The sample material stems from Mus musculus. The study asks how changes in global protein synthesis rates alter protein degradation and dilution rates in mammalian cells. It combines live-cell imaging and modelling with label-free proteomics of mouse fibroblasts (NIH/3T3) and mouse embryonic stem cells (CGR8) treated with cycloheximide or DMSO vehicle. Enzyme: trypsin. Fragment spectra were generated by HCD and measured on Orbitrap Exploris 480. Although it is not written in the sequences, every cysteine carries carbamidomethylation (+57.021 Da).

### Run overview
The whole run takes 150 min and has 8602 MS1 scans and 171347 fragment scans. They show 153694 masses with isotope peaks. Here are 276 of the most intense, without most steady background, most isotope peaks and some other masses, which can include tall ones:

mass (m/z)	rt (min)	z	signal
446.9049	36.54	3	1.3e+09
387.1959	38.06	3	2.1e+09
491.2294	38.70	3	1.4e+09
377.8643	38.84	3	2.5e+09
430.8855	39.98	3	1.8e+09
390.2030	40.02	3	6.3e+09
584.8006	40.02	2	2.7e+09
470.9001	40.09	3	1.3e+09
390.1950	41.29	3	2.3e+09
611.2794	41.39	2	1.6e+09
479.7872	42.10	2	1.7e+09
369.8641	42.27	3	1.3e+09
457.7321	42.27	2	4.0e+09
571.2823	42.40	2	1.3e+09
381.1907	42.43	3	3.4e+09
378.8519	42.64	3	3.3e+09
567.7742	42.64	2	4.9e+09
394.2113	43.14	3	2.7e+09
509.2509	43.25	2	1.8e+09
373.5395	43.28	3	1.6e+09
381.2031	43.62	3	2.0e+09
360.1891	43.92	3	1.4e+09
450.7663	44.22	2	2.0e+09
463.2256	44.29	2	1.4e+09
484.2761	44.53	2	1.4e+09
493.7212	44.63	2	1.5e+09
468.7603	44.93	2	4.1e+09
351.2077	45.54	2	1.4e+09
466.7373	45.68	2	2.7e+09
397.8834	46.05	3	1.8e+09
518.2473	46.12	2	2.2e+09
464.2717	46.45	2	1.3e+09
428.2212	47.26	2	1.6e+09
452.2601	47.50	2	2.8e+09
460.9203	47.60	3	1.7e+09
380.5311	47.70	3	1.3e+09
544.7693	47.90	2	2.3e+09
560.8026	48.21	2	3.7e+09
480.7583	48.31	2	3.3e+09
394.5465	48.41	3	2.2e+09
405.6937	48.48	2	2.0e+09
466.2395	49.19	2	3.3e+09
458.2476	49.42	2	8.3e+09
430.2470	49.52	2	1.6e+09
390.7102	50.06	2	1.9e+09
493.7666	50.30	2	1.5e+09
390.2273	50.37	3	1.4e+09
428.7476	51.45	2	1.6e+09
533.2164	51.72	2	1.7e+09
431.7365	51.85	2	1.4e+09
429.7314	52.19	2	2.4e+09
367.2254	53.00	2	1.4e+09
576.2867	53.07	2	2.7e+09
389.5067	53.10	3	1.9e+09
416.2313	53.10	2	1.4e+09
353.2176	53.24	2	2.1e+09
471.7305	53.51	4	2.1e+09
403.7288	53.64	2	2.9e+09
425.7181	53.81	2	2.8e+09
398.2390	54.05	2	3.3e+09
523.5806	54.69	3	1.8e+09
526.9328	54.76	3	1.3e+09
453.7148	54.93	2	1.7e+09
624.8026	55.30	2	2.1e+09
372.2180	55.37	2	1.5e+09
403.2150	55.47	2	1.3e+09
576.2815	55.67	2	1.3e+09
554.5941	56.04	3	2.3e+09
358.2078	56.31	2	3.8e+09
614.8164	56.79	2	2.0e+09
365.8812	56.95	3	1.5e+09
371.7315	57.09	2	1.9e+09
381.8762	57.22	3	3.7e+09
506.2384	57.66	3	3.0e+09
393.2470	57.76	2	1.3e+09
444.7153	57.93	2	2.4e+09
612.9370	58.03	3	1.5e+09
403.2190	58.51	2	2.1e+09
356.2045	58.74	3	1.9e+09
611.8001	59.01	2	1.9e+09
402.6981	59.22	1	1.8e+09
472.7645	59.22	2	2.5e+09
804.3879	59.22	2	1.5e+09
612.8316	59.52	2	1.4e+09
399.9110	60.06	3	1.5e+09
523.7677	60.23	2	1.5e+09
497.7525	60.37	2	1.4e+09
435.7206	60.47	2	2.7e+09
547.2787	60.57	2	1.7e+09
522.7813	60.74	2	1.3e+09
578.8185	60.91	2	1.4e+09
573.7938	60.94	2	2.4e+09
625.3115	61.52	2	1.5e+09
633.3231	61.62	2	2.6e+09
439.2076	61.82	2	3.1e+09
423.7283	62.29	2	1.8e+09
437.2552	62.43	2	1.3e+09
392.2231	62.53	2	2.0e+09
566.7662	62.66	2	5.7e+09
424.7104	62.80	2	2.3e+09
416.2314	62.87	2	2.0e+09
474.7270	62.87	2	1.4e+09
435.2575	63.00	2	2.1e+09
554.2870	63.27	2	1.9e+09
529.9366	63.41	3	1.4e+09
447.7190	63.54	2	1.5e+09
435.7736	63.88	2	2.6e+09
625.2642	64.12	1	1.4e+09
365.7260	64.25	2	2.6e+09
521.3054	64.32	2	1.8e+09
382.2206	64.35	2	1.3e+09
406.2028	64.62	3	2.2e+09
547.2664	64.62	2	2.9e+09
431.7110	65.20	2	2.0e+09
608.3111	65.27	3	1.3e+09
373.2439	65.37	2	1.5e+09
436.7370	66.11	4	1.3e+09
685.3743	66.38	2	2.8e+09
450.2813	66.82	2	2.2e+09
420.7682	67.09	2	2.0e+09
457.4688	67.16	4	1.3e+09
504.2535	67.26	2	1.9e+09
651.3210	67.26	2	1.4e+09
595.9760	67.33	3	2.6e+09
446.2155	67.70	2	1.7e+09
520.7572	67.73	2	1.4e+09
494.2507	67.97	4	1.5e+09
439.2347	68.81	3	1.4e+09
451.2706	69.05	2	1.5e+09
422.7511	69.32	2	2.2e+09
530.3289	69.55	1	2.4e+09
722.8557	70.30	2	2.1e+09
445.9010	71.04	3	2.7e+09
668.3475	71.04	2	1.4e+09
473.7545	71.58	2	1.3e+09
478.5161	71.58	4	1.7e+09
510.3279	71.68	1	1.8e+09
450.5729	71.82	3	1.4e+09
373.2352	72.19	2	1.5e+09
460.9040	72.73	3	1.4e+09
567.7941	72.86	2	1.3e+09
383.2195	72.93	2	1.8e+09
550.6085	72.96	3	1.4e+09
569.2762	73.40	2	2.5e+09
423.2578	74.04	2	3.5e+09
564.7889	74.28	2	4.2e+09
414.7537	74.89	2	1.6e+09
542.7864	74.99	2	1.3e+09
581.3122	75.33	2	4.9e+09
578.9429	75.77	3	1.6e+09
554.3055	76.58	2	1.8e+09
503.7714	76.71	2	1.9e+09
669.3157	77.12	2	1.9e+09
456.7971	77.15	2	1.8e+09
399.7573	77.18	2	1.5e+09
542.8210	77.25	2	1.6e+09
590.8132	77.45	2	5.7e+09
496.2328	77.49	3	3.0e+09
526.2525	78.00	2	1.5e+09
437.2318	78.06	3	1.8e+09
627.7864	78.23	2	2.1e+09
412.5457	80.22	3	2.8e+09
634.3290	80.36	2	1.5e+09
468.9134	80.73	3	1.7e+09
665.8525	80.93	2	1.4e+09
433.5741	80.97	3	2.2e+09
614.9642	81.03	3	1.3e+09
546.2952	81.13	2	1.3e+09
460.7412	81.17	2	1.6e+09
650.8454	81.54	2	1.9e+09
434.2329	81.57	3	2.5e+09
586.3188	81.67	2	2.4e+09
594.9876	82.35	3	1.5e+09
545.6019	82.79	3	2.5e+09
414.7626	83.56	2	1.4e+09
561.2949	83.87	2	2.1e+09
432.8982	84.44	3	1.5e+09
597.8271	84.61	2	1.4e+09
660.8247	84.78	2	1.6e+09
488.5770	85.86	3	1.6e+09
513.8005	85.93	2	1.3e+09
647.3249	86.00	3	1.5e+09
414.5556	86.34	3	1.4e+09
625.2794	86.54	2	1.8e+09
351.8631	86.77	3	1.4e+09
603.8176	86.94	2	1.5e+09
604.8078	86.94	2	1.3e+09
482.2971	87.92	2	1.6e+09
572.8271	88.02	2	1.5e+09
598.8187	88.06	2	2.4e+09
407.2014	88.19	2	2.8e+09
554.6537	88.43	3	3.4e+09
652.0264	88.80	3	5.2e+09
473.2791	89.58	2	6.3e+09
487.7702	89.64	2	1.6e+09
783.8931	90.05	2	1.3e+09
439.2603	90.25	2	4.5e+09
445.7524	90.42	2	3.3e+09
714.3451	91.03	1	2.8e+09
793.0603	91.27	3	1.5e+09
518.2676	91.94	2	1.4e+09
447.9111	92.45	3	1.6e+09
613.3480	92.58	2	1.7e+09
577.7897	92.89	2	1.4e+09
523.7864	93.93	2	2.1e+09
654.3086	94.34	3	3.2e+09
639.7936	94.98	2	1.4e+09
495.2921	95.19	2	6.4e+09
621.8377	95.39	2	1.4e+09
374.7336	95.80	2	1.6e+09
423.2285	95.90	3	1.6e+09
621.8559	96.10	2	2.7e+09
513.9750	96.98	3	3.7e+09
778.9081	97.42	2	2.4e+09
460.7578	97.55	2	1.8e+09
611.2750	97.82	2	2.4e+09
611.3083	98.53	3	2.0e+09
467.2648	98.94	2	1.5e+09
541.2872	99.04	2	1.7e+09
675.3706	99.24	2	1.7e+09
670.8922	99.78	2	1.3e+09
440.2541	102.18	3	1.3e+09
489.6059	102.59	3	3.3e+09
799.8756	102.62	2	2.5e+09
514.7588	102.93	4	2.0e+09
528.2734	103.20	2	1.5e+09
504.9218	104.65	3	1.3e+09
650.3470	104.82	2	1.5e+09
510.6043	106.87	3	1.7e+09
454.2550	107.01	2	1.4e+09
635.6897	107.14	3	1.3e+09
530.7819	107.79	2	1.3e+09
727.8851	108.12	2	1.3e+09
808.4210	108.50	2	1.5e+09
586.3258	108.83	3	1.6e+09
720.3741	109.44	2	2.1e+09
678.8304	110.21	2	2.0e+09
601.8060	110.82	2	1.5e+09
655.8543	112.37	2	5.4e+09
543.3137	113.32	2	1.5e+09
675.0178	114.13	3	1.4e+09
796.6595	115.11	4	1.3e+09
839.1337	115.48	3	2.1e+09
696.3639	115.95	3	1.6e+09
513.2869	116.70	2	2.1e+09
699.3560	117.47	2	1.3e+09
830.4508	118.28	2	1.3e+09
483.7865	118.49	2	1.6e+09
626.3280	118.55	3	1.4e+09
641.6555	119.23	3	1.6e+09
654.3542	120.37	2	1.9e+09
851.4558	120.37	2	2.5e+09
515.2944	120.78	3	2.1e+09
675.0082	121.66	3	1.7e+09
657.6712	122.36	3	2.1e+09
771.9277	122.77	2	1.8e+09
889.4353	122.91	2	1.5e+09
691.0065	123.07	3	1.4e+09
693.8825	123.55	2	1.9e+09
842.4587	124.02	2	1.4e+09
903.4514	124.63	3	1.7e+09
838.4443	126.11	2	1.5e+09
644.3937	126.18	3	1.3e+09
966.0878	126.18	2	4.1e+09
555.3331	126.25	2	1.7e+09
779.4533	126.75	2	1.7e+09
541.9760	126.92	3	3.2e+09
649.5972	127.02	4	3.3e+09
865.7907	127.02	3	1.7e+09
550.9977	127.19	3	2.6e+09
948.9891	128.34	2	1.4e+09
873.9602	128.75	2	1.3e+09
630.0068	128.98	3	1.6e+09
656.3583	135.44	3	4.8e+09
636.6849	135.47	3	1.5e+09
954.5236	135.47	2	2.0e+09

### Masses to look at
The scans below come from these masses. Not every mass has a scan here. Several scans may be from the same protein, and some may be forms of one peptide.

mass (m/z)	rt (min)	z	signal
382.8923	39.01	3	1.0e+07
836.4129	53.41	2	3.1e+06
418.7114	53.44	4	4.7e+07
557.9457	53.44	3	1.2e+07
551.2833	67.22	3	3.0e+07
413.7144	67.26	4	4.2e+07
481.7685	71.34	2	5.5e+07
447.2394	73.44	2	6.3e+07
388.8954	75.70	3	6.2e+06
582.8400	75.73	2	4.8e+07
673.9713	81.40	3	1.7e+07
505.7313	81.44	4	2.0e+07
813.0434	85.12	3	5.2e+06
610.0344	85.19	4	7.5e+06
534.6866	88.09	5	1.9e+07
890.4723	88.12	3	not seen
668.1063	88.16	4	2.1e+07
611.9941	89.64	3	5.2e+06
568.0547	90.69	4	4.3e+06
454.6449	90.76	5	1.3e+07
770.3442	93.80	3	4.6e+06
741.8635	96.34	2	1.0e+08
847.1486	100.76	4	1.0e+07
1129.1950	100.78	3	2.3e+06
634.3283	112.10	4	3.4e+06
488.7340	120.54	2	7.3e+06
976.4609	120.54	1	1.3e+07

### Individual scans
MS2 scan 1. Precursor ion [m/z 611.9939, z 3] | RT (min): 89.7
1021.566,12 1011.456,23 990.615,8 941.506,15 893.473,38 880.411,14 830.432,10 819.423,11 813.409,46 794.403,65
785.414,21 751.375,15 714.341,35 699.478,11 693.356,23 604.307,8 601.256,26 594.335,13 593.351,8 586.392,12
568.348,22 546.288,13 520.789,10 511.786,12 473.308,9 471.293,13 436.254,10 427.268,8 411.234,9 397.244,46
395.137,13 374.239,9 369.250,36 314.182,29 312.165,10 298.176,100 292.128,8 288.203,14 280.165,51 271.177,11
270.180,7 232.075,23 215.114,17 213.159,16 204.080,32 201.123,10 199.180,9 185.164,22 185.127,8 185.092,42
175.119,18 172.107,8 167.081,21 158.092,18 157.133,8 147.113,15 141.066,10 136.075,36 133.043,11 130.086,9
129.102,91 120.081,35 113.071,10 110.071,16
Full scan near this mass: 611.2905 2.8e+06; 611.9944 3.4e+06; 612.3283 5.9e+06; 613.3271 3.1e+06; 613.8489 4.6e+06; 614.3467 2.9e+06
Peaks accounted for:
120.08 imm(F)
158.09 y1-NH3
175.12 y1
271.18 y2-NH3
288.20 y2
292.13 b5-H2O^2
511.79 b9-H2O^2
520.79 b9^2
546.29 y4
601.26 b5
693.36 y5
714.34 b6
785.41 a7
794.40 y6
813.41 b7
830.43 b14^2
893.47 y7
941.51 b8
1021.57 y8
Possible sequences:
* EGREEIVKVTFEELR	almost certain, 99%
Source protein: Acetoacetyl-CoA synthetase (Aacs, Q9D2R0)
Apparently also in the isolation window: CAYQILVQVK/2 at m/z 611.34, with y1 147.11, b2 232.08, y3 374.24, b3 395.14, y4 473.31, y5 586.39, y6 699.48

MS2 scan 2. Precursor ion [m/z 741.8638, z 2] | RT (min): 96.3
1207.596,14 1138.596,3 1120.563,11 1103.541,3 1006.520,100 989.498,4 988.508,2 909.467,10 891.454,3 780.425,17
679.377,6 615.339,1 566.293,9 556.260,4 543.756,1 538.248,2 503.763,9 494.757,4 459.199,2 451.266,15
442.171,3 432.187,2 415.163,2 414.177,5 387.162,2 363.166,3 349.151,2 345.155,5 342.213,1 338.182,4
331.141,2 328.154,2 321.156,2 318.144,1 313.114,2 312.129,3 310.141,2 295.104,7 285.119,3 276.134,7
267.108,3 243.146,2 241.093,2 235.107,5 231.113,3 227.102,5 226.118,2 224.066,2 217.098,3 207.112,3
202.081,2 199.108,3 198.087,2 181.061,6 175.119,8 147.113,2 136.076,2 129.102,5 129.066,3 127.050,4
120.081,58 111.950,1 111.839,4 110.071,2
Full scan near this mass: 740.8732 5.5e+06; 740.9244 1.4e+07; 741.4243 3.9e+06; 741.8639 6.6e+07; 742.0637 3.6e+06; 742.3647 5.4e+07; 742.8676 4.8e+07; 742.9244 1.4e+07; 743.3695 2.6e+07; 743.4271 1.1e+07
Peaks accounted for:
120.08 imm(F)
129.07 b2
136.08 imm(Y)
175.12 y1
199.11 internal PE-CO
202.08 internal SN
207.11 internal FS-CO
217.10 internal FS-H2O
227.10 internal PE
235.11 internal FS
276.13 b3
321.16 y2-NH3
331.14 internal FSN-H2O
338.18 y2
345.16 b4-H2O
349.15 internal FSN
363.17 b4
451.27 y3
459.20 b5-H2O
494.76 y8-H2O^2
503.76 y8^2
556.26 internal PETLD
566.29 y4
679.38 y5
780.43 y6
891.45 y7-H2O
909.47 y7
988.51 y8-H2O
989.50 y8-NH3
1006.52 y8
1103.54 y9-NH3
1120.56 y9
1207.60 y10
Possible sequences:
* GAFSNPETLDLYR	almost certain, 99%
Source protein: Acetoacetyl-CoA synthetase (Aacs, Q9D2R0)

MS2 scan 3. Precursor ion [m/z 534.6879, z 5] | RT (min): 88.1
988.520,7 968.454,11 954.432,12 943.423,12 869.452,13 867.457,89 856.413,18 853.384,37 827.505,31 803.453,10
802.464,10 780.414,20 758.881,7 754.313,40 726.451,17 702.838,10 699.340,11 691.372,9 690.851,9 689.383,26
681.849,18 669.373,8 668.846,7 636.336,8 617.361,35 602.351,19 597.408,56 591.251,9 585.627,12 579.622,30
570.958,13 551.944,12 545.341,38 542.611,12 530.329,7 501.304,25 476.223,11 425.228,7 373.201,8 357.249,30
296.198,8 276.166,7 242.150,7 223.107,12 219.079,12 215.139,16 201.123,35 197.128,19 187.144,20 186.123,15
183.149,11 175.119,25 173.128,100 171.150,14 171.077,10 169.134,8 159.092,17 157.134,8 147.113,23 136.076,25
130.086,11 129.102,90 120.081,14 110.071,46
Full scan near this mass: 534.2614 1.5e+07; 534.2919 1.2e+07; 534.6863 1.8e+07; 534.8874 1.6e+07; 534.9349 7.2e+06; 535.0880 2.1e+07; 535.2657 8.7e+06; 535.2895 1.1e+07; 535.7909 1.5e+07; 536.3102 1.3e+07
Peaks accounted for:
110.07 imm(H)
129.10 y1-H2O
130.09 y1-NH3
147.11 y1
219.08 a2
242.15 y5-H2O^2
357.25 y3
501.30 y5
551.94 b14^3
585.63 b15^3
602.35 y6
689.38 y7
758.88 b13^2
802.46 y8
Possible sequences:
* DMKPVETHNLHTLHTILSTGSPLK	highly likely, 90%
Source protein: Acetoacetyl-CoA synthetase (Aacs, Q9D2R0)

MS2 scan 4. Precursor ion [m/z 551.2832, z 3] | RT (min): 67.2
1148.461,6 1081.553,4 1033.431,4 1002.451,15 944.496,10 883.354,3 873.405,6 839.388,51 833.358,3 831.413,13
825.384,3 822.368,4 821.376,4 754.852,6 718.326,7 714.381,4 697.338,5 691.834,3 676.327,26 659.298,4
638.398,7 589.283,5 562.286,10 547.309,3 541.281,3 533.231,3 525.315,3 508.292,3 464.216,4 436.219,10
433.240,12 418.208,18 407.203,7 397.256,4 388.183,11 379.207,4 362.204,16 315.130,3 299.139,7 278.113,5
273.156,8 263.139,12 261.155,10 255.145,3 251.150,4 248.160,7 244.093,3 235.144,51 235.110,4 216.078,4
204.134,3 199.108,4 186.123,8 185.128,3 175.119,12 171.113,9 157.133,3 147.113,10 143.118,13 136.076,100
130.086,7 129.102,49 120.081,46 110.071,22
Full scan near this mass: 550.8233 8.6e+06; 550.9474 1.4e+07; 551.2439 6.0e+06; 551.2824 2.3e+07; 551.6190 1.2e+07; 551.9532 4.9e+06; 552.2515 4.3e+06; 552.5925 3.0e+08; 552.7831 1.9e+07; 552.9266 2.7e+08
Peaks accounted for:
110.07 imm(H)
129.10 y1-H2O
130.09 y1-NH3
147.11 y1
397.26 y3
508.29 y4-NH3
525.32 y4
638.40 y5
883.35 b9-H2O
Possible sequences:
* CMVHSAGGTLIQHLK	highly likely, 90%
Source protein: Acetoacetyl-CoA synthetase (Aacs, Q9D2R0)

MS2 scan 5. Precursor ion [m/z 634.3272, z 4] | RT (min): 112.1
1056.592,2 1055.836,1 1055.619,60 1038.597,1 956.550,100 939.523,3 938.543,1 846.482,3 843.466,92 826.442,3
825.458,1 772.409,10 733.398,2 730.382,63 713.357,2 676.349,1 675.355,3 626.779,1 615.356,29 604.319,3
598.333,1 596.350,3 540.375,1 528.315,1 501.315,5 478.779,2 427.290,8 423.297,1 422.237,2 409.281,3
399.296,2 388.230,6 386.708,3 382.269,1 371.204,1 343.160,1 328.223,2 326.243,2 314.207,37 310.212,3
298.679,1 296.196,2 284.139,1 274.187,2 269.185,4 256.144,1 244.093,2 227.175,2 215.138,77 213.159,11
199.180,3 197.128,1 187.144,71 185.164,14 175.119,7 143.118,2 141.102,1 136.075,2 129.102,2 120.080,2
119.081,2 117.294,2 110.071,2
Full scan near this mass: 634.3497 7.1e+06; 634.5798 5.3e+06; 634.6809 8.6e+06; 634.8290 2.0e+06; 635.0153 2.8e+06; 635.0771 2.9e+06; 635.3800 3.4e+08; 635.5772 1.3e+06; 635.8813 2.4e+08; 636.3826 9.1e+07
Peaks accounted for: nothing assigned
Possible sequences: unidentified

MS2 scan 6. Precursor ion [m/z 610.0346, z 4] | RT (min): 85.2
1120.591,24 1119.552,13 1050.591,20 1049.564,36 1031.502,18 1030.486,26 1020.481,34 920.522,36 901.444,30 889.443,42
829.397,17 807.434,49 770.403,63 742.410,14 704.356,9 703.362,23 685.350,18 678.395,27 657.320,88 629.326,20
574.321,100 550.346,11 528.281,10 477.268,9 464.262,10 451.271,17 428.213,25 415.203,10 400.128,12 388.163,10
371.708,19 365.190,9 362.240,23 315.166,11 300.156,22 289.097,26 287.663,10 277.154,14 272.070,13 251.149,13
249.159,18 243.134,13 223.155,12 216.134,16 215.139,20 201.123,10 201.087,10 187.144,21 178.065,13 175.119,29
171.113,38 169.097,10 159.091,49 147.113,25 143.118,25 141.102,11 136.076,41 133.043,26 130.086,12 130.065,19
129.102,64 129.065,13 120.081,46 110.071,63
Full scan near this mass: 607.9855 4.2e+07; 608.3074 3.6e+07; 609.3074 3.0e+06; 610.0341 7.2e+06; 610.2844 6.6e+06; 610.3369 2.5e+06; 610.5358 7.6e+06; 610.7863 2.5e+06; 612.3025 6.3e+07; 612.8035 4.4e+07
Peaks accounted for:
129.10 y1-H2O
130.09 y1-NH3
133.04 imm(C(cam))
147.11 y1
159.09 imm(W)
215.14 a2
243.13 b2
287.66 y5^2
362.24 y3
388.16 internal CQV
428.21 internal PDSK
477.27 y4
528.28 b4
574.32 y5
629.33 a5
657.32 b5
685.35 y6-H2O
703.36 y6
742.41 a6
770.40 b6
889.44 y7
901.44 b7
1020.48 y8
1030.49 b8
1119.55 y9
Possible sequences:
* LEREEIMECQVMWEPDSKK	almost certain, 99%
Source protein: Acetoacetyl-CoA synthetase (Aacs, Q9D2R0)

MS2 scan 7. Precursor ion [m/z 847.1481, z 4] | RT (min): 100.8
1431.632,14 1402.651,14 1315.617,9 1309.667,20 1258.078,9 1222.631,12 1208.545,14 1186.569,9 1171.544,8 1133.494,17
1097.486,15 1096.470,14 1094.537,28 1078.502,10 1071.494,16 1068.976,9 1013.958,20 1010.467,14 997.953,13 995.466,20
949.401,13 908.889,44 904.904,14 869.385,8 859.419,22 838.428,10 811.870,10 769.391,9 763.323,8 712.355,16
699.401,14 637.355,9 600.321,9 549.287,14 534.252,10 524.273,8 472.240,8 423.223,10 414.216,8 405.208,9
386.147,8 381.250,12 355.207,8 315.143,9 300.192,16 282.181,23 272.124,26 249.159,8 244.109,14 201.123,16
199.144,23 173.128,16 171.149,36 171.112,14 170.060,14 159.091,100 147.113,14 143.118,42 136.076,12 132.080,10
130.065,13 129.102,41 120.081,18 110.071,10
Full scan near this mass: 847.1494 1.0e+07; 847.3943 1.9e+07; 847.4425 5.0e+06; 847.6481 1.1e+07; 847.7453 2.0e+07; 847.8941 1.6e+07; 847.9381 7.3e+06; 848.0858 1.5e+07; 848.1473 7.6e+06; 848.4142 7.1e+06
Peaks accounted for:
110.07 imm(H)
120.08 imm(F)
129.10 y1-H2O
143.12 a2
147.11 y1
159.09 imm(W)
171.11 b2
315.14 internal WGA
386.15 internal PCQ
405.21 y4
414.22 b4
534.25 y5
763.32 y7
908.89 y15^2
949.40 y8
1010.47 y27^3
1013.96 y17^2
1096.47 y9
1208.55 y20^2
1258.08 y21^2
1431.63 y12
Possible sequences:
* AVWGASGELVCTKPIPCQPTHFWNDENGSK	highly likely, 90%
Source protein: Acetoacetyl-CoA synthetase (Aacs, Q9D2R0)
Apparently also in the isolation window: VVTVFSVADGYSENNVFYGHHAK/3 at m/z 847.41, with b2 199.14, b3 300.19, y3 355.21, y5 549.29, y6 712.36, y7 859.42, y10 1186.57, y11 1315.62, y12 1402.65

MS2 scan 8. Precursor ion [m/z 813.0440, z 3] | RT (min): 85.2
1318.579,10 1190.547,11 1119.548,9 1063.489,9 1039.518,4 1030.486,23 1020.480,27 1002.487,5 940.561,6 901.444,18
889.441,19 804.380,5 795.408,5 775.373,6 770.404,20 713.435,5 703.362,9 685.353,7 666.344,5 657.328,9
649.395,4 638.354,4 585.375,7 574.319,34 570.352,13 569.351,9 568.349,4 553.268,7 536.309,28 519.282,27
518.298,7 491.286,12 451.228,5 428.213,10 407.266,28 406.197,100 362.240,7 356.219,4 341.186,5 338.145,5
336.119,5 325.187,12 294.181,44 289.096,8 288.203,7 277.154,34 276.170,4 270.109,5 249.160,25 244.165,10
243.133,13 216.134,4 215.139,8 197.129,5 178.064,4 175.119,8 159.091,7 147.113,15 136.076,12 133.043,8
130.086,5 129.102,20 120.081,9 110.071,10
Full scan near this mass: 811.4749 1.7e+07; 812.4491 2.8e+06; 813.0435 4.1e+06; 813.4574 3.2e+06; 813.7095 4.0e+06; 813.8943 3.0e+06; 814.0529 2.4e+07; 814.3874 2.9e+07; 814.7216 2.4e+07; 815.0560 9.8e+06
Same neutral mass as scan 6, at another charge and at about the same time. Recurring here: scan 6's b8, y1, y3, y5, y6, y7, y8 and y9.
Peaks accounted for:
129.10 y1-H2O
130.09 y1-NH3
133.04 imm(C(cam))
147.11 y1
159.09 imm(W)
215.14 a2
243.13 b2
362.24 y3
428.21 internal PDSK
451.23 b7^2
574.32 y5
685.35 y6-H2O
703.36 y6
770.40 b6
889.44 y7
901.44 b7
1002.49 a8
1020.48 y8
1030.49 b8
1119.55 y9
1318.58 b10
Possible sequences:
* LEREEIMECQVMWEPDSKK	almost certain, 99%
Source protein: Acetoacetyl-CoA synthetase (Aacs, Q9D2R0)

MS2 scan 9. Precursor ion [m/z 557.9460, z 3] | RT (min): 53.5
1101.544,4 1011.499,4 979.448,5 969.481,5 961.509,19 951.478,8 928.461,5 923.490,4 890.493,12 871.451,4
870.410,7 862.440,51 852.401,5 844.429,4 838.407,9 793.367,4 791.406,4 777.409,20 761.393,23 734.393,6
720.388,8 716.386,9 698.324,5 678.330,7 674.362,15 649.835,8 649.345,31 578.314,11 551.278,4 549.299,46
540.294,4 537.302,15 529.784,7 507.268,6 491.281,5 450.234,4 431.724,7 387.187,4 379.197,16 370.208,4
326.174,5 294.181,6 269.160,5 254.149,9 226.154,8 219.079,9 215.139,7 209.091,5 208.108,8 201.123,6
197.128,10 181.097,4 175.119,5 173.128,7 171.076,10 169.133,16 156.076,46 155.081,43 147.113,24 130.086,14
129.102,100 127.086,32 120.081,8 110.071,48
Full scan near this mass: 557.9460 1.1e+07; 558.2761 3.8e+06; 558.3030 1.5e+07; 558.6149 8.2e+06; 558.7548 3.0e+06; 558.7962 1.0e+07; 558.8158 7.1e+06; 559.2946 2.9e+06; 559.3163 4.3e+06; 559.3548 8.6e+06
Peaks accounted for:
110.07 imm(H)
156.08 y1
219.08 a2
269.16 y2
370.21 y3
507.27 y4
551.28 y9^2
716.39 y6-H2O
734.39 y6
871.45 y7
1101.54 y9
Possible sequences:
* DMKPVETHNLHTLH	almost certain, 98%
Source protein: Acetoacetyl-CoA synthetase (Aacs, Q9D2R0)

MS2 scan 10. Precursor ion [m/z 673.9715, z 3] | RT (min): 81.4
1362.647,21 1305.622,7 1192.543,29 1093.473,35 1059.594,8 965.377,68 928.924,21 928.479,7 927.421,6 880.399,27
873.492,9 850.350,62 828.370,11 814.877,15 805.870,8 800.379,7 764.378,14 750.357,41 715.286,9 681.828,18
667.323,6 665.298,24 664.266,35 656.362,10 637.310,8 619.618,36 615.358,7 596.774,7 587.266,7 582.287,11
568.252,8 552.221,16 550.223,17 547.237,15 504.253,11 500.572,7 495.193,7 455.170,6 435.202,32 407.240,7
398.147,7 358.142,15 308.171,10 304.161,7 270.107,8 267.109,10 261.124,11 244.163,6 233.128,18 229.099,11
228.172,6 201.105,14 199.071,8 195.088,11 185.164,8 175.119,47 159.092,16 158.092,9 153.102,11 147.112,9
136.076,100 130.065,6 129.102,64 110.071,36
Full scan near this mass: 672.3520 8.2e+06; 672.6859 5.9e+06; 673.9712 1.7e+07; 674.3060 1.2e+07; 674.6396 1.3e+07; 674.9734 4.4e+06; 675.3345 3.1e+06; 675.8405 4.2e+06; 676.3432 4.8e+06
Peaks accounted for:
110.07 imm(H)
136.08 imm(Y)
158.09 y1-NH3
159.09 imm(W)
175.12 y1
195.09 internal HG
201.11 internal PM-CO
228.17 internal VK
229.10 internal PM
233.13 a2
261.12 b2
267.11 internal EH
304.16 y2
308.17 internal HGI
358.14 b6^2
398.15 internal MEH
407.24 internal HGIV
435.20 y3
455.17 internal MEHG
547.24 y8^2
550.22 y4
552.22 internal PMEHG
587.27 y14^3
596.77 y9^2
619.62 y15^3
664.27 y5
681.83 y11^2
715.29 b6
750.36 y12^2
800.38 a7
805.87 y13-H2O^2
814.88 y13^2
828.37 b7
850.35 y6
880.40 y14^2
928.92 y15^2
965.38 y7
1093.47 y8
1192.54 y9
1305.62 y10
1362.65 y11
Possible sequences:
* YPMEHGIVKDWNDMER	almost certain, 99%
Source protein: Alpha-centractin (Actr1a, P61164)

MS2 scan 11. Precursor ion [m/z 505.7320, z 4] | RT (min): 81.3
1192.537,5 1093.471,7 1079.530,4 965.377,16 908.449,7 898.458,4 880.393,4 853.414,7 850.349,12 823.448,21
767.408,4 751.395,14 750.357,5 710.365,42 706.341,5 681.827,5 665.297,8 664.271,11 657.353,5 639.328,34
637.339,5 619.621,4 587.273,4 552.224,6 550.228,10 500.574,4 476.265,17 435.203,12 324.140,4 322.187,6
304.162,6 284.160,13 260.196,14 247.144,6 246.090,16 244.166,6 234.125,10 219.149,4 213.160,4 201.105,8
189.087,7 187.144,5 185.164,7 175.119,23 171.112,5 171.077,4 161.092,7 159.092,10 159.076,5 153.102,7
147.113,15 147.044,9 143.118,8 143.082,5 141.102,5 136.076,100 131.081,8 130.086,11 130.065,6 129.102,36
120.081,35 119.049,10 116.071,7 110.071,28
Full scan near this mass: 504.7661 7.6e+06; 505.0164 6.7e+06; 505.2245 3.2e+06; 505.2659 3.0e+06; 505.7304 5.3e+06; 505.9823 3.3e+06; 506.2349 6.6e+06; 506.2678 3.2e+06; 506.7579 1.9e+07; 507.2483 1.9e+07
Same neutral mass as scan 10, in a different charge state and at about the same time. Recurring here: scan 10's y7, y8, y9, y11^2, y12^2, y14^2, y14^3 and y15^3.
Peaks accounted for:
110.07 imm(H)
136.08 imm(Y)
159.09 imm(W)
175.12 y1
304.16 y2
435.20 y3
500.57 y12^3
550.23 y4
552.22 internal PMEHG
587.27 y14^3
619.62 y15^3
664.27 y5
681.83 y11^2
750.36 y12^2
850.35 y6
880.39 y14^2
965.38 y7
1093.47 y8
1192.54 y9
Possible sequences:
* YPMEHGIVKDWNDMER	almost certain, 99%
Source protein: Alpha-centractin (Actr1a, P61164)
Apparently also in the isolation window: STLAYGMLR/2 at m/z 506.27, with b2 189.09, y4 476.27, y5 639.33, y6 710.37, y7 823.45

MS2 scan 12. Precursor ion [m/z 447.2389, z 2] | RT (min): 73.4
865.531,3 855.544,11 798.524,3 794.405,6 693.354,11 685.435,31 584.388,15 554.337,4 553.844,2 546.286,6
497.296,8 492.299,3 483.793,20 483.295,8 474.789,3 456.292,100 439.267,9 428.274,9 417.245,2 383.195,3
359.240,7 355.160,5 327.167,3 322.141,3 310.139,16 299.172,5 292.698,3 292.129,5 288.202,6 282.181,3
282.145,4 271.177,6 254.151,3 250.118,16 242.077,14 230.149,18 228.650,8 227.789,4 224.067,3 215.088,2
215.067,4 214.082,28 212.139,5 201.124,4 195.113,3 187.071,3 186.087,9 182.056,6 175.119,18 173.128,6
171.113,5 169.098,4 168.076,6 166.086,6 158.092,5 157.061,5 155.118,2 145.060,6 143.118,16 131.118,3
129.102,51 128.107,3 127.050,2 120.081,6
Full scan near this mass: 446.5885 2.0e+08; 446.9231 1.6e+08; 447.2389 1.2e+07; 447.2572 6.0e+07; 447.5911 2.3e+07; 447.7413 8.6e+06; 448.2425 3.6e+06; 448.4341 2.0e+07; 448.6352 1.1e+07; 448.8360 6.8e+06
Relative to scan 1, this peptide measures about 940.50 Da lighter. The peaks in common include that scan's y1, y2, y4, y5 and y6.
Peaks accounted for:
120.08 imm(F)
158.09 y1-NH3
173.13 a2
175.12 y1
201.12 b2
271.18 y2-NH3
288.20 y2
417.25 y3
546.29 y4
693.35 y5
794.41 y6
Possible sequences:
* VTFEELR	highly likely, 90%
Source protein: Acetoacetyl-CoA synthetase (Aacs, Q9D2R0)

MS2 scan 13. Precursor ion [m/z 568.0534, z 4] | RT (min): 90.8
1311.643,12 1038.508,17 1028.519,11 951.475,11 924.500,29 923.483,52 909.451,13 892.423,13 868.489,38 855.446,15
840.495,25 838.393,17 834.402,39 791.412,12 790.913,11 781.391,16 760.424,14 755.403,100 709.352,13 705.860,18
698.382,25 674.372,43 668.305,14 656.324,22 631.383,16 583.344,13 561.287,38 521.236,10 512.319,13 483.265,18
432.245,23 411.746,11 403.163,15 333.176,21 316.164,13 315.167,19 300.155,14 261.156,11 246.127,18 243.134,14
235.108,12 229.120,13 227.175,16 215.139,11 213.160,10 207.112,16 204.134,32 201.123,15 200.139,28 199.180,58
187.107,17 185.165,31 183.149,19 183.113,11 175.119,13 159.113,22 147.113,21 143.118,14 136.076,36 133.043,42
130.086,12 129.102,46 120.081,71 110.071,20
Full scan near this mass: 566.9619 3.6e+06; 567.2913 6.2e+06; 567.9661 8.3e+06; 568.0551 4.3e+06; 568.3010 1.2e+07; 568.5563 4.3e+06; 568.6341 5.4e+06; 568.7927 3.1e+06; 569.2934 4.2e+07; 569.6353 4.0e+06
Peaks accounted for:
110.07 imm(H)
120.08 imm(F)
129.10 y1-H2O
130.09 y1-NH3
136.08 imm(Y)
147.11 y1
199.18 a2
227.18 b2
300.16 internal VEA
315.17 internal GKE
656.32 y11^2
705.86 y12^2
760.42 b7
790.91 y14^2
791.41 y14^2 iso1
1311.64 y11
Possible sequences:
* LIFSVEAVVYNGKEHGHLEK	highly likely, 90%
Source protein: Acetoacetyl-CoA synthetase (Aacs, Q9D2R0)
Apparently also in the isolation window: NLQLFMENK/2 at m/z 568.79, with y2 261.16, y4 521.24, y5 668.31, y6 781.39, y7 909.45

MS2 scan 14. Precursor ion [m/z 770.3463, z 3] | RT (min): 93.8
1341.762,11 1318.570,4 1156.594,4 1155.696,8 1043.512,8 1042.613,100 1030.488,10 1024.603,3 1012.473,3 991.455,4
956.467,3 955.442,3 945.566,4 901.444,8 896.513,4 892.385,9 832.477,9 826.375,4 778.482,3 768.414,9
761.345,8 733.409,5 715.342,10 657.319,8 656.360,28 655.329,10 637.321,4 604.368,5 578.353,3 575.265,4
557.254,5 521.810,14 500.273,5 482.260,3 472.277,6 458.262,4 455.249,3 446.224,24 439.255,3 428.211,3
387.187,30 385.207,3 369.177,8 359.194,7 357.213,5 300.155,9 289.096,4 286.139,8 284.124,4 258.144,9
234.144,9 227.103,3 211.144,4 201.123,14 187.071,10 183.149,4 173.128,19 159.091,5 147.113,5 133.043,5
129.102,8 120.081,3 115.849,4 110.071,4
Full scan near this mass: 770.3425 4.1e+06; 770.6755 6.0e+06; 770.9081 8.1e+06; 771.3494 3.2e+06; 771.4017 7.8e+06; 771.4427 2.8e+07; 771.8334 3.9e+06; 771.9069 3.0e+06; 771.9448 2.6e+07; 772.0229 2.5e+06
Relative to scan 6, this peptide measures about 128.09 Da lighter. Recurring here: scan 6's b5, b7, b8 and y1. Moved by the same mass: scan 6's y3 to 234.14 (y2 here), y5 to 446.22 (y4 here), y6 to 575.27 (y5 here), y7 to 761.35 (y6 here), y8 to 892.39 (y7 here).
Peaks accounted for:
129.10 y1-H2O
133.04 imm(C(cam))
147.11 y1
159.09 imm(W)
234.14 y2
428.21 y4-H2O
446.22 y4
557.25 y5-H2O
575.27 y5
657.32 b5
761.35 y6
892.39 y7
901.44 b7
991.46 y8
1012.47 b8-H2O
1030.49 b8
1318.57 b10
Possible sequences:
* LEREEIMECQVMWEPDSK	almost certain, 99%
Source protein: Acetoacetyl-CoA synthetase (Aacs, Q9D2R0)
Apparently also in the isolation window: LGDVISIQPCPDVK/2 at m/z 770.91, with b3 286.14, b4 385.21, y4 458.26, y6 715.34, y9 1043.51, y10 1156.59

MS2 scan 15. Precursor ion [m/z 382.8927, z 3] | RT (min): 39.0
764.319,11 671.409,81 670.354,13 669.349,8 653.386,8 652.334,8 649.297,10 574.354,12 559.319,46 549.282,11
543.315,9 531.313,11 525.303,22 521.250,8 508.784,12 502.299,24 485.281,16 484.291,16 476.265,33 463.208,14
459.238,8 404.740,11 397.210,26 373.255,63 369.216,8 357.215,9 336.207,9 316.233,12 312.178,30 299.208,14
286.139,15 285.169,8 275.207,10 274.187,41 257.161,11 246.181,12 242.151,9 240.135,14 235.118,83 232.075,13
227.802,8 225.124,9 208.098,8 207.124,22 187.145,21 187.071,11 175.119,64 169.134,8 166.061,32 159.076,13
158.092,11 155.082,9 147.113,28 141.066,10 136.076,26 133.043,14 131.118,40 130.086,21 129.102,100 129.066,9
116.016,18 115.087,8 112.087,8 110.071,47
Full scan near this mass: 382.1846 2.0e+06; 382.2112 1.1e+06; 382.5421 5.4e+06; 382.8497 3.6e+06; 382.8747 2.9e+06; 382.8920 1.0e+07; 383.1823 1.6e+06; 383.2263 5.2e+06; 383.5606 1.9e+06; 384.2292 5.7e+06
Peaks accounted for:
110.07 imm(H)
129.10 y1-H2O
130.09 y1-NH3
147.11 y1
225.12 b2-NH3
242.15 b2
275.21 y2
336.21 y6^2
397.21 internal PGLE
404.74 y7^2
459.24 b4-NH3
476.27 b4
508.78 y9-NH3^2
525.30 internal PGLEK
574.35 y5
653.39 y6-H2O
671.41 y6
Possible sequences:
* LQPHPGLEKK	almost certain, 99%
Source protein: Malectin (Mlec, Q6ZQI3)

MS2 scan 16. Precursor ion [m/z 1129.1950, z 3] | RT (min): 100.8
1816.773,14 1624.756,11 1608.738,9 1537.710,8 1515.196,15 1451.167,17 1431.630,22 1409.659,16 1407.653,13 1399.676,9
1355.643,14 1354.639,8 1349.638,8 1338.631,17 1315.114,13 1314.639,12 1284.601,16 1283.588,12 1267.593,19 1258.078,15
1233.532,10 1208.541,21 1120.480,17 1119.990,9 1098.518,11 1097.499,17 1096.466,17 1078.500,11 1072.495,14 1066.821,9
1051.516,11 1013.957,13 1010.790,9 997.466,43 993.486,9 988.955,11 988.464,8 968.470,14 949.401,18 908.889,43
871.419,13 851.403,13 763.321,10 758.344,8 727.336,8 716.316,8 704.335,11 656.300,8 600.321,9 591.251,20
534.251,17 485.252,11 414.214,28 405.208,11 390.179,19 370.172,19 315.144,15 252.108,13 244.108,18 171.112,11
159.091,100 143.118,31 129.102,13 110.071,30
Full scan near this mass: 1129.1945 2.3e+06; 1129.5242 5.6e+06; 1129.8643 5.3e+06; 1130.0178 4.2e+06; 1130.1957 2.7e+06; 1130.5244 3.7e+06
Same neutral mass as scan 7, at another charge and at about the same time. Shared peaks include scan 7's y7, y8, y9, y12, y15^2, y17^2, y20^2 and y21^2.
Peaks accounted for:
110.07 imm(H)
129.10 y1-H2O
143.12 a2
159.09 imm(W)
171.11 b2
244.11 internal WG
315.14 internal WGA
390.18 internal CTK
405.21 y4
414.21 b4
485.25 b5
534.25 y5
716.32 y12^2
758.34 b8
763.32 y7
871.42 b9
908.89 y15^2
949.40 y8
1013.96 y17^2
1072.50 y28^3
1096.47 y9
1208.54 y20^2
1233.53 y10
1258.08 y21^2
1407.65 y24^2
1431.63 y12
1451.17 y25^2
1515.20 y27^2
1816.77 y15
Possible sequences:
* AVWGASGELVCTKPIPCQPTHFWNDENGSK	almost certain, 99%
Source protein: Acetoacetyl-CoA synthetase (Aacs, Q9D2R0)

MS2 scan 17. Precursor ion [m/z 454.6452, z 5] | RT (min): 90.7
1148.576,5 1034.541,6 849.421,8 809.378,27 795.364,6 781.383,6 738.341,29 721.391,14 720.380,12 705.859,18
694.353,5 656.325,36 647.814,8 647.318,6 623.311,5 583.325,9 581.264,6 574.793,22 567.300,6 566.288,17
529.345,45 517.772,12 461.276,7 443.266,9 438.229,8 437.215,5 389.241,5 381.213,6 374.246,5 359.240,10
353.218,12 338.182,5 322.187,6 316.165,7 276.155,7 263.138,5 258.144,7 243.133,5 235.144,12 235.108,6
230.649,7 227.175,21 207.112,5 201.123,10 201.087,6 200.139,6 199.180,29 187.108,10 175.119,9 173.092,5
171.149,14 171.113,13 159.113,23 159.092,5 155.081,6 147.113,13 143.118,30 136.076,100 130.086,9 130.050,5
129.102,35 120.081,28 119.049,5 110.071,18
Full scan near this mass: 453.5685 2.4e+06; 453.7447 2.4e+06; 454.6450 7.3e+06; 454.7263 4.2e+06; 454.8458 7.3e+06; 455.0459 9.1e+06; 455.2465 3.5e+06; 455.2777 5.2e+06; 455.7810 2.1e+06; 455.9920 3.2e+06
The same neutral mass as scan 13, in a different charge state and at about the same time. Shared peaks include scan 13's b2, y1, y11^2 and y12^2.
Peaks accounted for:
110.07 imm(H)
120.08 imm(F)
129.10 y1-H2O
130.09 y1-NH3
136.08 imm(Y)
143.12 internal AV-CO
147.11 y1
159.11 internal SV-CO
171.11 internal AV
173.09 internal EA-CO
187.11 internal SV
199.18 a2
201.09 internal EA
207.11 internal FS-CO
227.18 b2
235.11 internal FS
235.14 internal VY-CO
243.13 internal LE
258.14 y2-H2O
263.14 internal VY
276.16 y2
374.25 b3
389.24 y3
437.22 internal GHLE
443.27 b4-H2O
461.28 b4
517.77 y9^2
566.29 y5-NH3
574.79 y10^2
583.33 y5
647.32 y11-H2O^2
647.81 y11-NH3^2
656.33 y11^2
705.86 y12^2
720.38 y6
849.42 y7
1034.54 y9
1148.58 y10
Possible sequences:
* LIFSVEAVVYNGKEHGHLEK	almost certain, 99%
Source protein: Acetoacetyl-CoA synthetase (Aacs, Q9D2R0)

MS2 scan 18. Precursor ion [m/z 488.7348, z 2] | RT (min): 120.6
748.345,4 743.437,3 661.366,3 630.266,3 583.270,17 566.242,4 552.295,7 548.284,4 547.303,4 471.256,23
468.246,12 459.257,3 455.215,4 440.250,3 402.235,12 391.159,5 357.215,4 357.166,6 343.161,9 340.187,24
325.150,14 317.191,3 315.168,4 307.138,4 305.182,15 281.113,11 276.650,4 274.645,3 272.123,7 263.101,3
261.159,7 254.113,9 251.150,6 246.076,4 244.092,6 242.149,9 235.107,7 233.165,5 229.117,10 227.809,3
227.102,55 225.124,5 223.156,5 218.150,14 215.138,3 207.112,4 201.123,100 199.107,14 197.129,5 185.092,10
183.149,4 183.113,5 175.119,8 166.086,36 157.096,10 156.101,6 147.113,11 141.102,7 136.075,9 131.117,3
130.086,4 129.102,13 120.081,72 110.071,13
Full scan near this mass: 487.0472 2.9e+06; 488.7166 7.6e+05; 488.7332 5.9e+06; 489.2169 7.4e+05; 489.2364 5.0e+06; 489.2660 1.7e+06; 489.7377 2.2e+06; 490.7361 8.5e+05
Peaks accounted for:
120.08 imm(F)
166.09 y1
201.12 a2
229.12 b2
263.10 y2-H2O
281.11 y2
340.19 internal IPE
391.16 y3-H2O
455.22 b4
468.25 internal PELQ
583.27 internal PELQD
748.35 y6
Possible sequences:
* DIPELQDF	almost certain, 98%
Source protein: Acetoacetyl-CoA synthetase (Aacs, Q9D2R0)

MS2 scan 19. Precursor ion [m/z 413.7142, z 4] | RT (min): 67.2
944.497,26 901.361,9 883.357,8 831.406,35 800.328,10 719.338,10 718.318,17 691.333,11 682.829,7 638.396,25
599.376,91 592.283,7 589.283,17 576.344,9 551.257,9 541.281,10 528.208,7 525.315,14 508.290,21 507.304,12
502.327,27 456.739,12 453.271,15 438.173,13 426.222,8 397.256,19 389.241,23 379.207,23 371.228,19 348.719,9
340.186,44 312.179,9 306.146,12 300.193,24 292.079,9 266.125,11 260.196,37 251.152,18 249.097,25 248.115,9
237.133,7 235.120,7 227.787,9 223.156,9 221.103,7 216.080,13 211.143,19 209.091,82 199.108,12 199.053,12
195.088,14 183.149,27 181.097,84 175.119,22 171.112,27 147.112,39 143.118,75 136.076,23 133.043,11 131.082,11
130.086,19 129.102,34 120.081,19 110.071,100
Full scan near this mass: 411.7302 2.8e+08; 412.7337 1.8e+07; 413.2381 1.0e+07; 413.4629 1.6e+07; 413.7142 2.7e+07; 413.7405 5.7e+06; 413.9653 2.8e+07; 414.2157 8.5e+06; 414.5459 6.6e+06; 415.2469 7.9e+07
Same neutral mass as scan 4, at another charge and at about the same time. The peaks in common include scan 4's y1, y3, y4 and y5.
Peaks accounted for:
110.07 imm(H)
129.10 y1-H2O
130.09 y1-NH3
133.04 a1
147.11 y1
260.20 y2
292.08 b2
379.21 internal IQH
397.26 y3
507.30 y4-H2O
508.29 y4-NH3
525.32 y4
528.21 b4
638.40 y5
800.33 b8
883.36 b9-H2O
901.36 b9
Possible sequences:
* CMVHSAGGTLIQHLK	almost certain, 99%
Source protein: Acetoacetyl-CoA synthetase (Aacs, Q9D2R0)

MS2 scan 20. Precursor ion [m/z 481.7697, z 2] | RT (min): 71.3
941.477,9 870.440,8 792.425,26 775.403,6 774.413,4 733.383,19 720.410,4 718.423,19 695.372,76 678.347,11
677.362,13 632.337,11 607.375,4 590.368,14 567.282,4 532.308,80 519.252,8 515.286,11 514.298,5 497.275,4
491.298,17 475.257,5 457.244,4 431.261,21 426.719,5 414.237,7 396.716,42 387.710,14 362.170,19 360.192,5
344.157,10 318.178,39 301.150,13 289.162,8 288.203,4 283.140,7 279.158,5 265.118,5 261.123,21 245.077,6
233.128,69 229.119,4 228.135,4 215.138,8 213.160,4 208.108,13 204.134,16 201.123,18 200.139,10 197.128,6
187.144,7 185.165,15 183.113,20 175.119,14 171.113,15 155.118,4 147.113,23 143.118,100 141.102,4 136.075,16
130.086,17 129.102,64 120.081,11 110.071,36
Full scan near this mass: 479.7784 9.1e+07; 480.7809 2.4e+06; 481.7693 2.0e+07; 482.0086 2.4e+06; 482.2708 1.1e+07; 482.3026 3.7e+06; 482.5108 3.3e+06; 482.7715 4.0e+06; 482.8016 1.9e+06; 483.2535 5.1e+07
Peaks accounted for:
129.10 y1-H2O
130.09 y1-NH3
136.08 imm(Y)
143.12 a2
147.11 y1
171.11 b2
187.14 internal TL-CO
197.13 internal TL-H2O
200.14 internal LN-CO
204.13 y2
215.14 internal TL
228.14 internal LN
233.13 internal PY-CO
261.12 internal PY
265.12 internal YT
301.15 y3-NH3
318.18 y3
344.16 internal PYT-H2O
362.17 internal PYT
387.71 y7-H2O^2
396.72 y7^2
414.24 y4-NH3
431.26 y4
475.26 internal IPYT
514.30 y5-H2O
515.29 y5-NH3
532.31 y5
677.36 y6-H2O
678.35 y6-NH3
695.37 y6
774.41 y7-H2O
775.40 y7-NH3
792.43 y7
Possible sequences:
* GIPYTLNGK	almost certain, 99%
Source protein: Acetoacetyl-CoA synthetase (Aacs, Q9D2R0)

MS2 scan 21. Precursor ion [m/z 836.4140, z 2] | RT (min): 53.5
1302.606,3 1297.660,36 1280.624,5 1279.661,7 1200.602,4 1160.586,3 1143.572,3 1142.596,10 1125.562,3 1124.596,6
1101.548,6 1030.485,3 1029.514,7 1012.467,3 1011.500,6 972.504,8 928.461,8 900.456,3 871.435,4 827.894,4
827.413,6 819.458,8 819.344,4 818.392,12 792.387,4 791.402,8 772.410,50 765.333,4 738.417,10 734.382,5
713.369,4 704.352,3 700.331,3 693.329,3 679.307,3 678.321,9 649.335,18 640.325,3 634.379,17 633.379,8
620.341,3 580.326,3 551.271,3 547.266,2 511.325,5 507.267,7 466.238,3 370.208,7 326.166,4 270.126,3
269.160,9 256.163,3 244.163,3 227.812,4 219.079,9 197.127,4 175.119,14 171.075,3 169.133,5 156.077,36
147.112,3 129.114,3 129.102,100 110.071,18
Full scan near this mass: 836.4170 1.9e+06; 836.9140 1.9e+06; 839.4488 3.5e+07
Same neutral mass as scan 9, in a different charge state and at about the same time. Recurring here: that scan's y1, y2, y3, y4, y6, y9 and y9^2.
Peaks accounted for:
110.07 imm(H)
156.08 y1
219.08 a2
269.16 y2
370.21 y3
466.24 internal THNL
507.27 y4
551.27 y9^2
620.34 y5
640.33 y11-H2O^2
649.34 y11^2
678.32 internal PVETHN
693.33 b12-H2O^2
700.33 b6
713.37 y12^2
734.38 y6
827.41 parent-H2O^2
827.89 parent-NH3^2
972.50 y8
1101.55 y9
1200.60 y10
1279.66 y11-H2O
1280.62 y11-NH3
1297.66 y11
1302.61 b11
Possible sequences:
* DMKPVETHNLHTLH	almost certain, 99%
Source protein: Acetoacetyl-CoA synthetase (Aacs, Q9D2R0)

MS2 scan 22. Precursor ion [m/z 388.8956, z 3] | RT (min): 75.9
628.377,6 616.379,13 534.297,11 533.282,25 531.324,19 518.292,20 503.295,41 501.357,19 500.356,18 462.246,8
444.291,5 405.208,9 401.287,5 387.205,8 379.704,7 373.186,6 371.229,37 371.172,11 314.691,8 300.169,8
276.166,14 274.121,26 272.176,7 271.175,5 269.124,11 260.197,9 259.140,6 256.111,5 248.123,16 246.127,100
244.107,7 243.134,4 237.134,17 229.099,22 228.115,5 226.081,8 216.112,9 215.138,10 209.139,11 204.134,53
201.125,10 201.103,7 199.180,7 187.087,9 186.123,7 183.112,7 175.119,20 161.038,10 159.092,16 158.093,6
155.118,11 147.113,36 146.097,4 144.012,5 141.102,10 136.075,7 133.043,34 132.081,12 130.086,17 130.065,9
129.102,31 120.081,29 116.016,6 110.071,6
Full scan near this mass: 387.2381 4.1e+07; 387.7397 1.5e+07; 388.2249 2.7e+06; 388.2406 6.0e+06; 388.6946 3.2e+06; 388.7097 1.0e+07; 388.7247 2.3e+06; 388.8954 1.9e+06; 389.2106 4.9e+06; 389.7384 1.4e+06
Peaks accounted for:
110.07 imm(H)
158.09 y1-NH3
175.12 y1
209.14 a2
237.13 b2
259.14 y2-NH3
276.17 y2
405.21 y3
518.29 y4
534.30 b5
Possible sequences:
* HVPSLILETR	highly likely, 90%
Source protein: Acetoacetyl-CoA synthetase (Aacs, Q9D2R0)

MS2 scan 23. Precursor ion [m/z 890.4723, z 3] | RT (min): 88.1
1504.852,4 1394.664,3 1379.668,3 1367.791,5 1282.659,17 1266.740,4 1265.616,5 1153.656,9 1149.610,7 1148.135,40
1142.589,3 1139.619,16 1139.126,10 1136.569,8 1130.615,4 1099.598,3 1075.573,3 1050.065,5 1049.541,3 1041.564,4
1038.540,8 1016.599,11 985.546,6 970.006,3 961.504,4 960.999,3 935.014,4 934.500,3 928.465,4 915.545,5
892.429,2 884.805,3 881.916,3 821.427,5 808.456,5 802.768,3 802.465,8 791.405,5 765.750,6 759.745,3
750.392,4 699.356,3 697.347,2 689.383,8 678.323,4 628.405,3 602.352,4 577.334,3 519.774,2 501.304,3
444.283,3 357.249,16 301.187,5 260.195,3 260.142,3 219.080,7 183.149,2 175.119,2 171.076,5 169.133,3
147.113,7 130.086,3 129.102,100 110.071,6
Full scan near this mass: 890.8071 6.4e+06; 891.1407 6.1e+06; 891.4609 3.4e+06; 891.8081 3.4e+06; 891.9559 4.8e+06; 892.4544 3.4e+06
Same neutral mass as scan 3, at another charge and at about the same time. The peaks in common include that scan's y1, y3, y5, y6, y7 and y8.
Peaks accounted for:
110.07 imm(H)
129.10 y1-H2O
130.09 y1-NH3
147.11 y1
219.08 a2
260.14 internal MK
260.20 y2
357.25 y3
444.28 y4
501.30 y5
577.33 y11^2
602.35 y6
678.32 internal PVETHN
689.38 y7
765.75 y21^3
802.47 y8
808.46 y22^3
884.81 parent-NH3^3
915.55 y9
935.01 y17^2
985.55 y18^2
1016.60 y10
1041.56 y19-NH3^2
1050.07 y19^2
1099.60 y20^2
1139.13 y21-H2O^2
1139.62 y21-NH3^2
1148.14 y21^2
1153.66 y11
1266.74 y12
1367.79 y13
1504.85 y14
Possible sequences:
* DMKPVETHNLHTLHTILSTGSPLK	almost certain, 99%
Source protein: Acetoacetyl-CoA synthetase (Aacs, Q9D2R0)

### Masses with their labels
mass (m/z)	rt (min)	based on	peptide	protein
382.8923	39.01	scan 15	LQPHPGLEKK	Mlec
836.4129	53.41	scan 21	DMKPVETHNLHTLH	Aacs
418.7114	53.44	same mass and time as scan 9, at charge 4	DMKPVETHNLHTLH	Aacs
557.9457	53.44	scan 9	DMKPVETHNLHTLH	Aacs
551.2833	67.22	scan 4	CMVHSAGGTLIQHLK	Aacs
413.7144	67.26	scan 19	CMVHSAGGTLIQHLK	Aacs
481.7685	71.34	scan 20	GIPYTLNGK	Aacs
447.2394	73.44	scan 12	VTFEELR	Aacs
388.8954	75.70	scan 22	HVPSLILETR	Aacs
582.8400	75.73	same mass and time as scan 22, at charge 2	HVPSLILETR	Aacs
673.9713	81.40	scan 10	YPMEHGIVKDWNDMER	Actr1a
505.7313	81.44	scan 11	YPMEHGIVKDWNDMER	Actr1a
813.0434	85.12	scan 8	LEREEIMECQVMWEPDSKK	Aacs
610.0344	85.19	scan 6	LEREEIMECQVMWEPDSKK	Aacs
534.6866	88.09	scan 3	DMKPVETHNLHTLHTILSTGSPLK	Aacs
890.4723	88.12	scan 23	DMKPVETHNLHTLHTILSTGSPLK	Aacs
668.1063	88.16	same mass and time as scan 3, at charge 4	DMKPVETHNLHTLHTILSTGSPLK	Aacs
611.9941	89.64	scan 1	EGREEIVKVTFEELR	Aacs
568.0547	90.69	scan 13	LIFSVEAVVYNGKEHGHLEK	Aacs
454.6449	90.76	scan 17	LIFSVEAVVYNGKEHGHLEK	Aacs
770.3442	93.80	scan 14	LEREEIMECQVMWEPDSK	Aacs
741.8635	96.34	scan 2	GAFSNPETLDLYR	Aacs
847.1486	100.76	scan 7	AVWGASGELVCTKPIPCQPTHFWNDENGSK	Aacs
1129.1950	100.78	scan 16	AVWGASGELVCTKPIPCQPTHFWNDENGSK	Aacs
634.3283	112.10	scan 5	unlabelled	-
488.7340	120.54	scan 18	DIPELQDF	Aacs
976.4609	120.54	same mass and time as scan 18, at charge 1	DIPELQDF	Aacs

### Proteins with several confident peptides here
- Scans 1, 2, 3, 4, 6, 7, 8, 9, 12, 13, 14, 16, 17, 18, 19, 20, 21, 22 and 23: 13 peptides of Acetoacetyl-CoA synthetase (Aacs, Q9D2R0). These scans cover residues 7-25, 121-135, 203-222, 299-313, 392-415, 477-506, 615-633 and 652-672 of its 672 residues.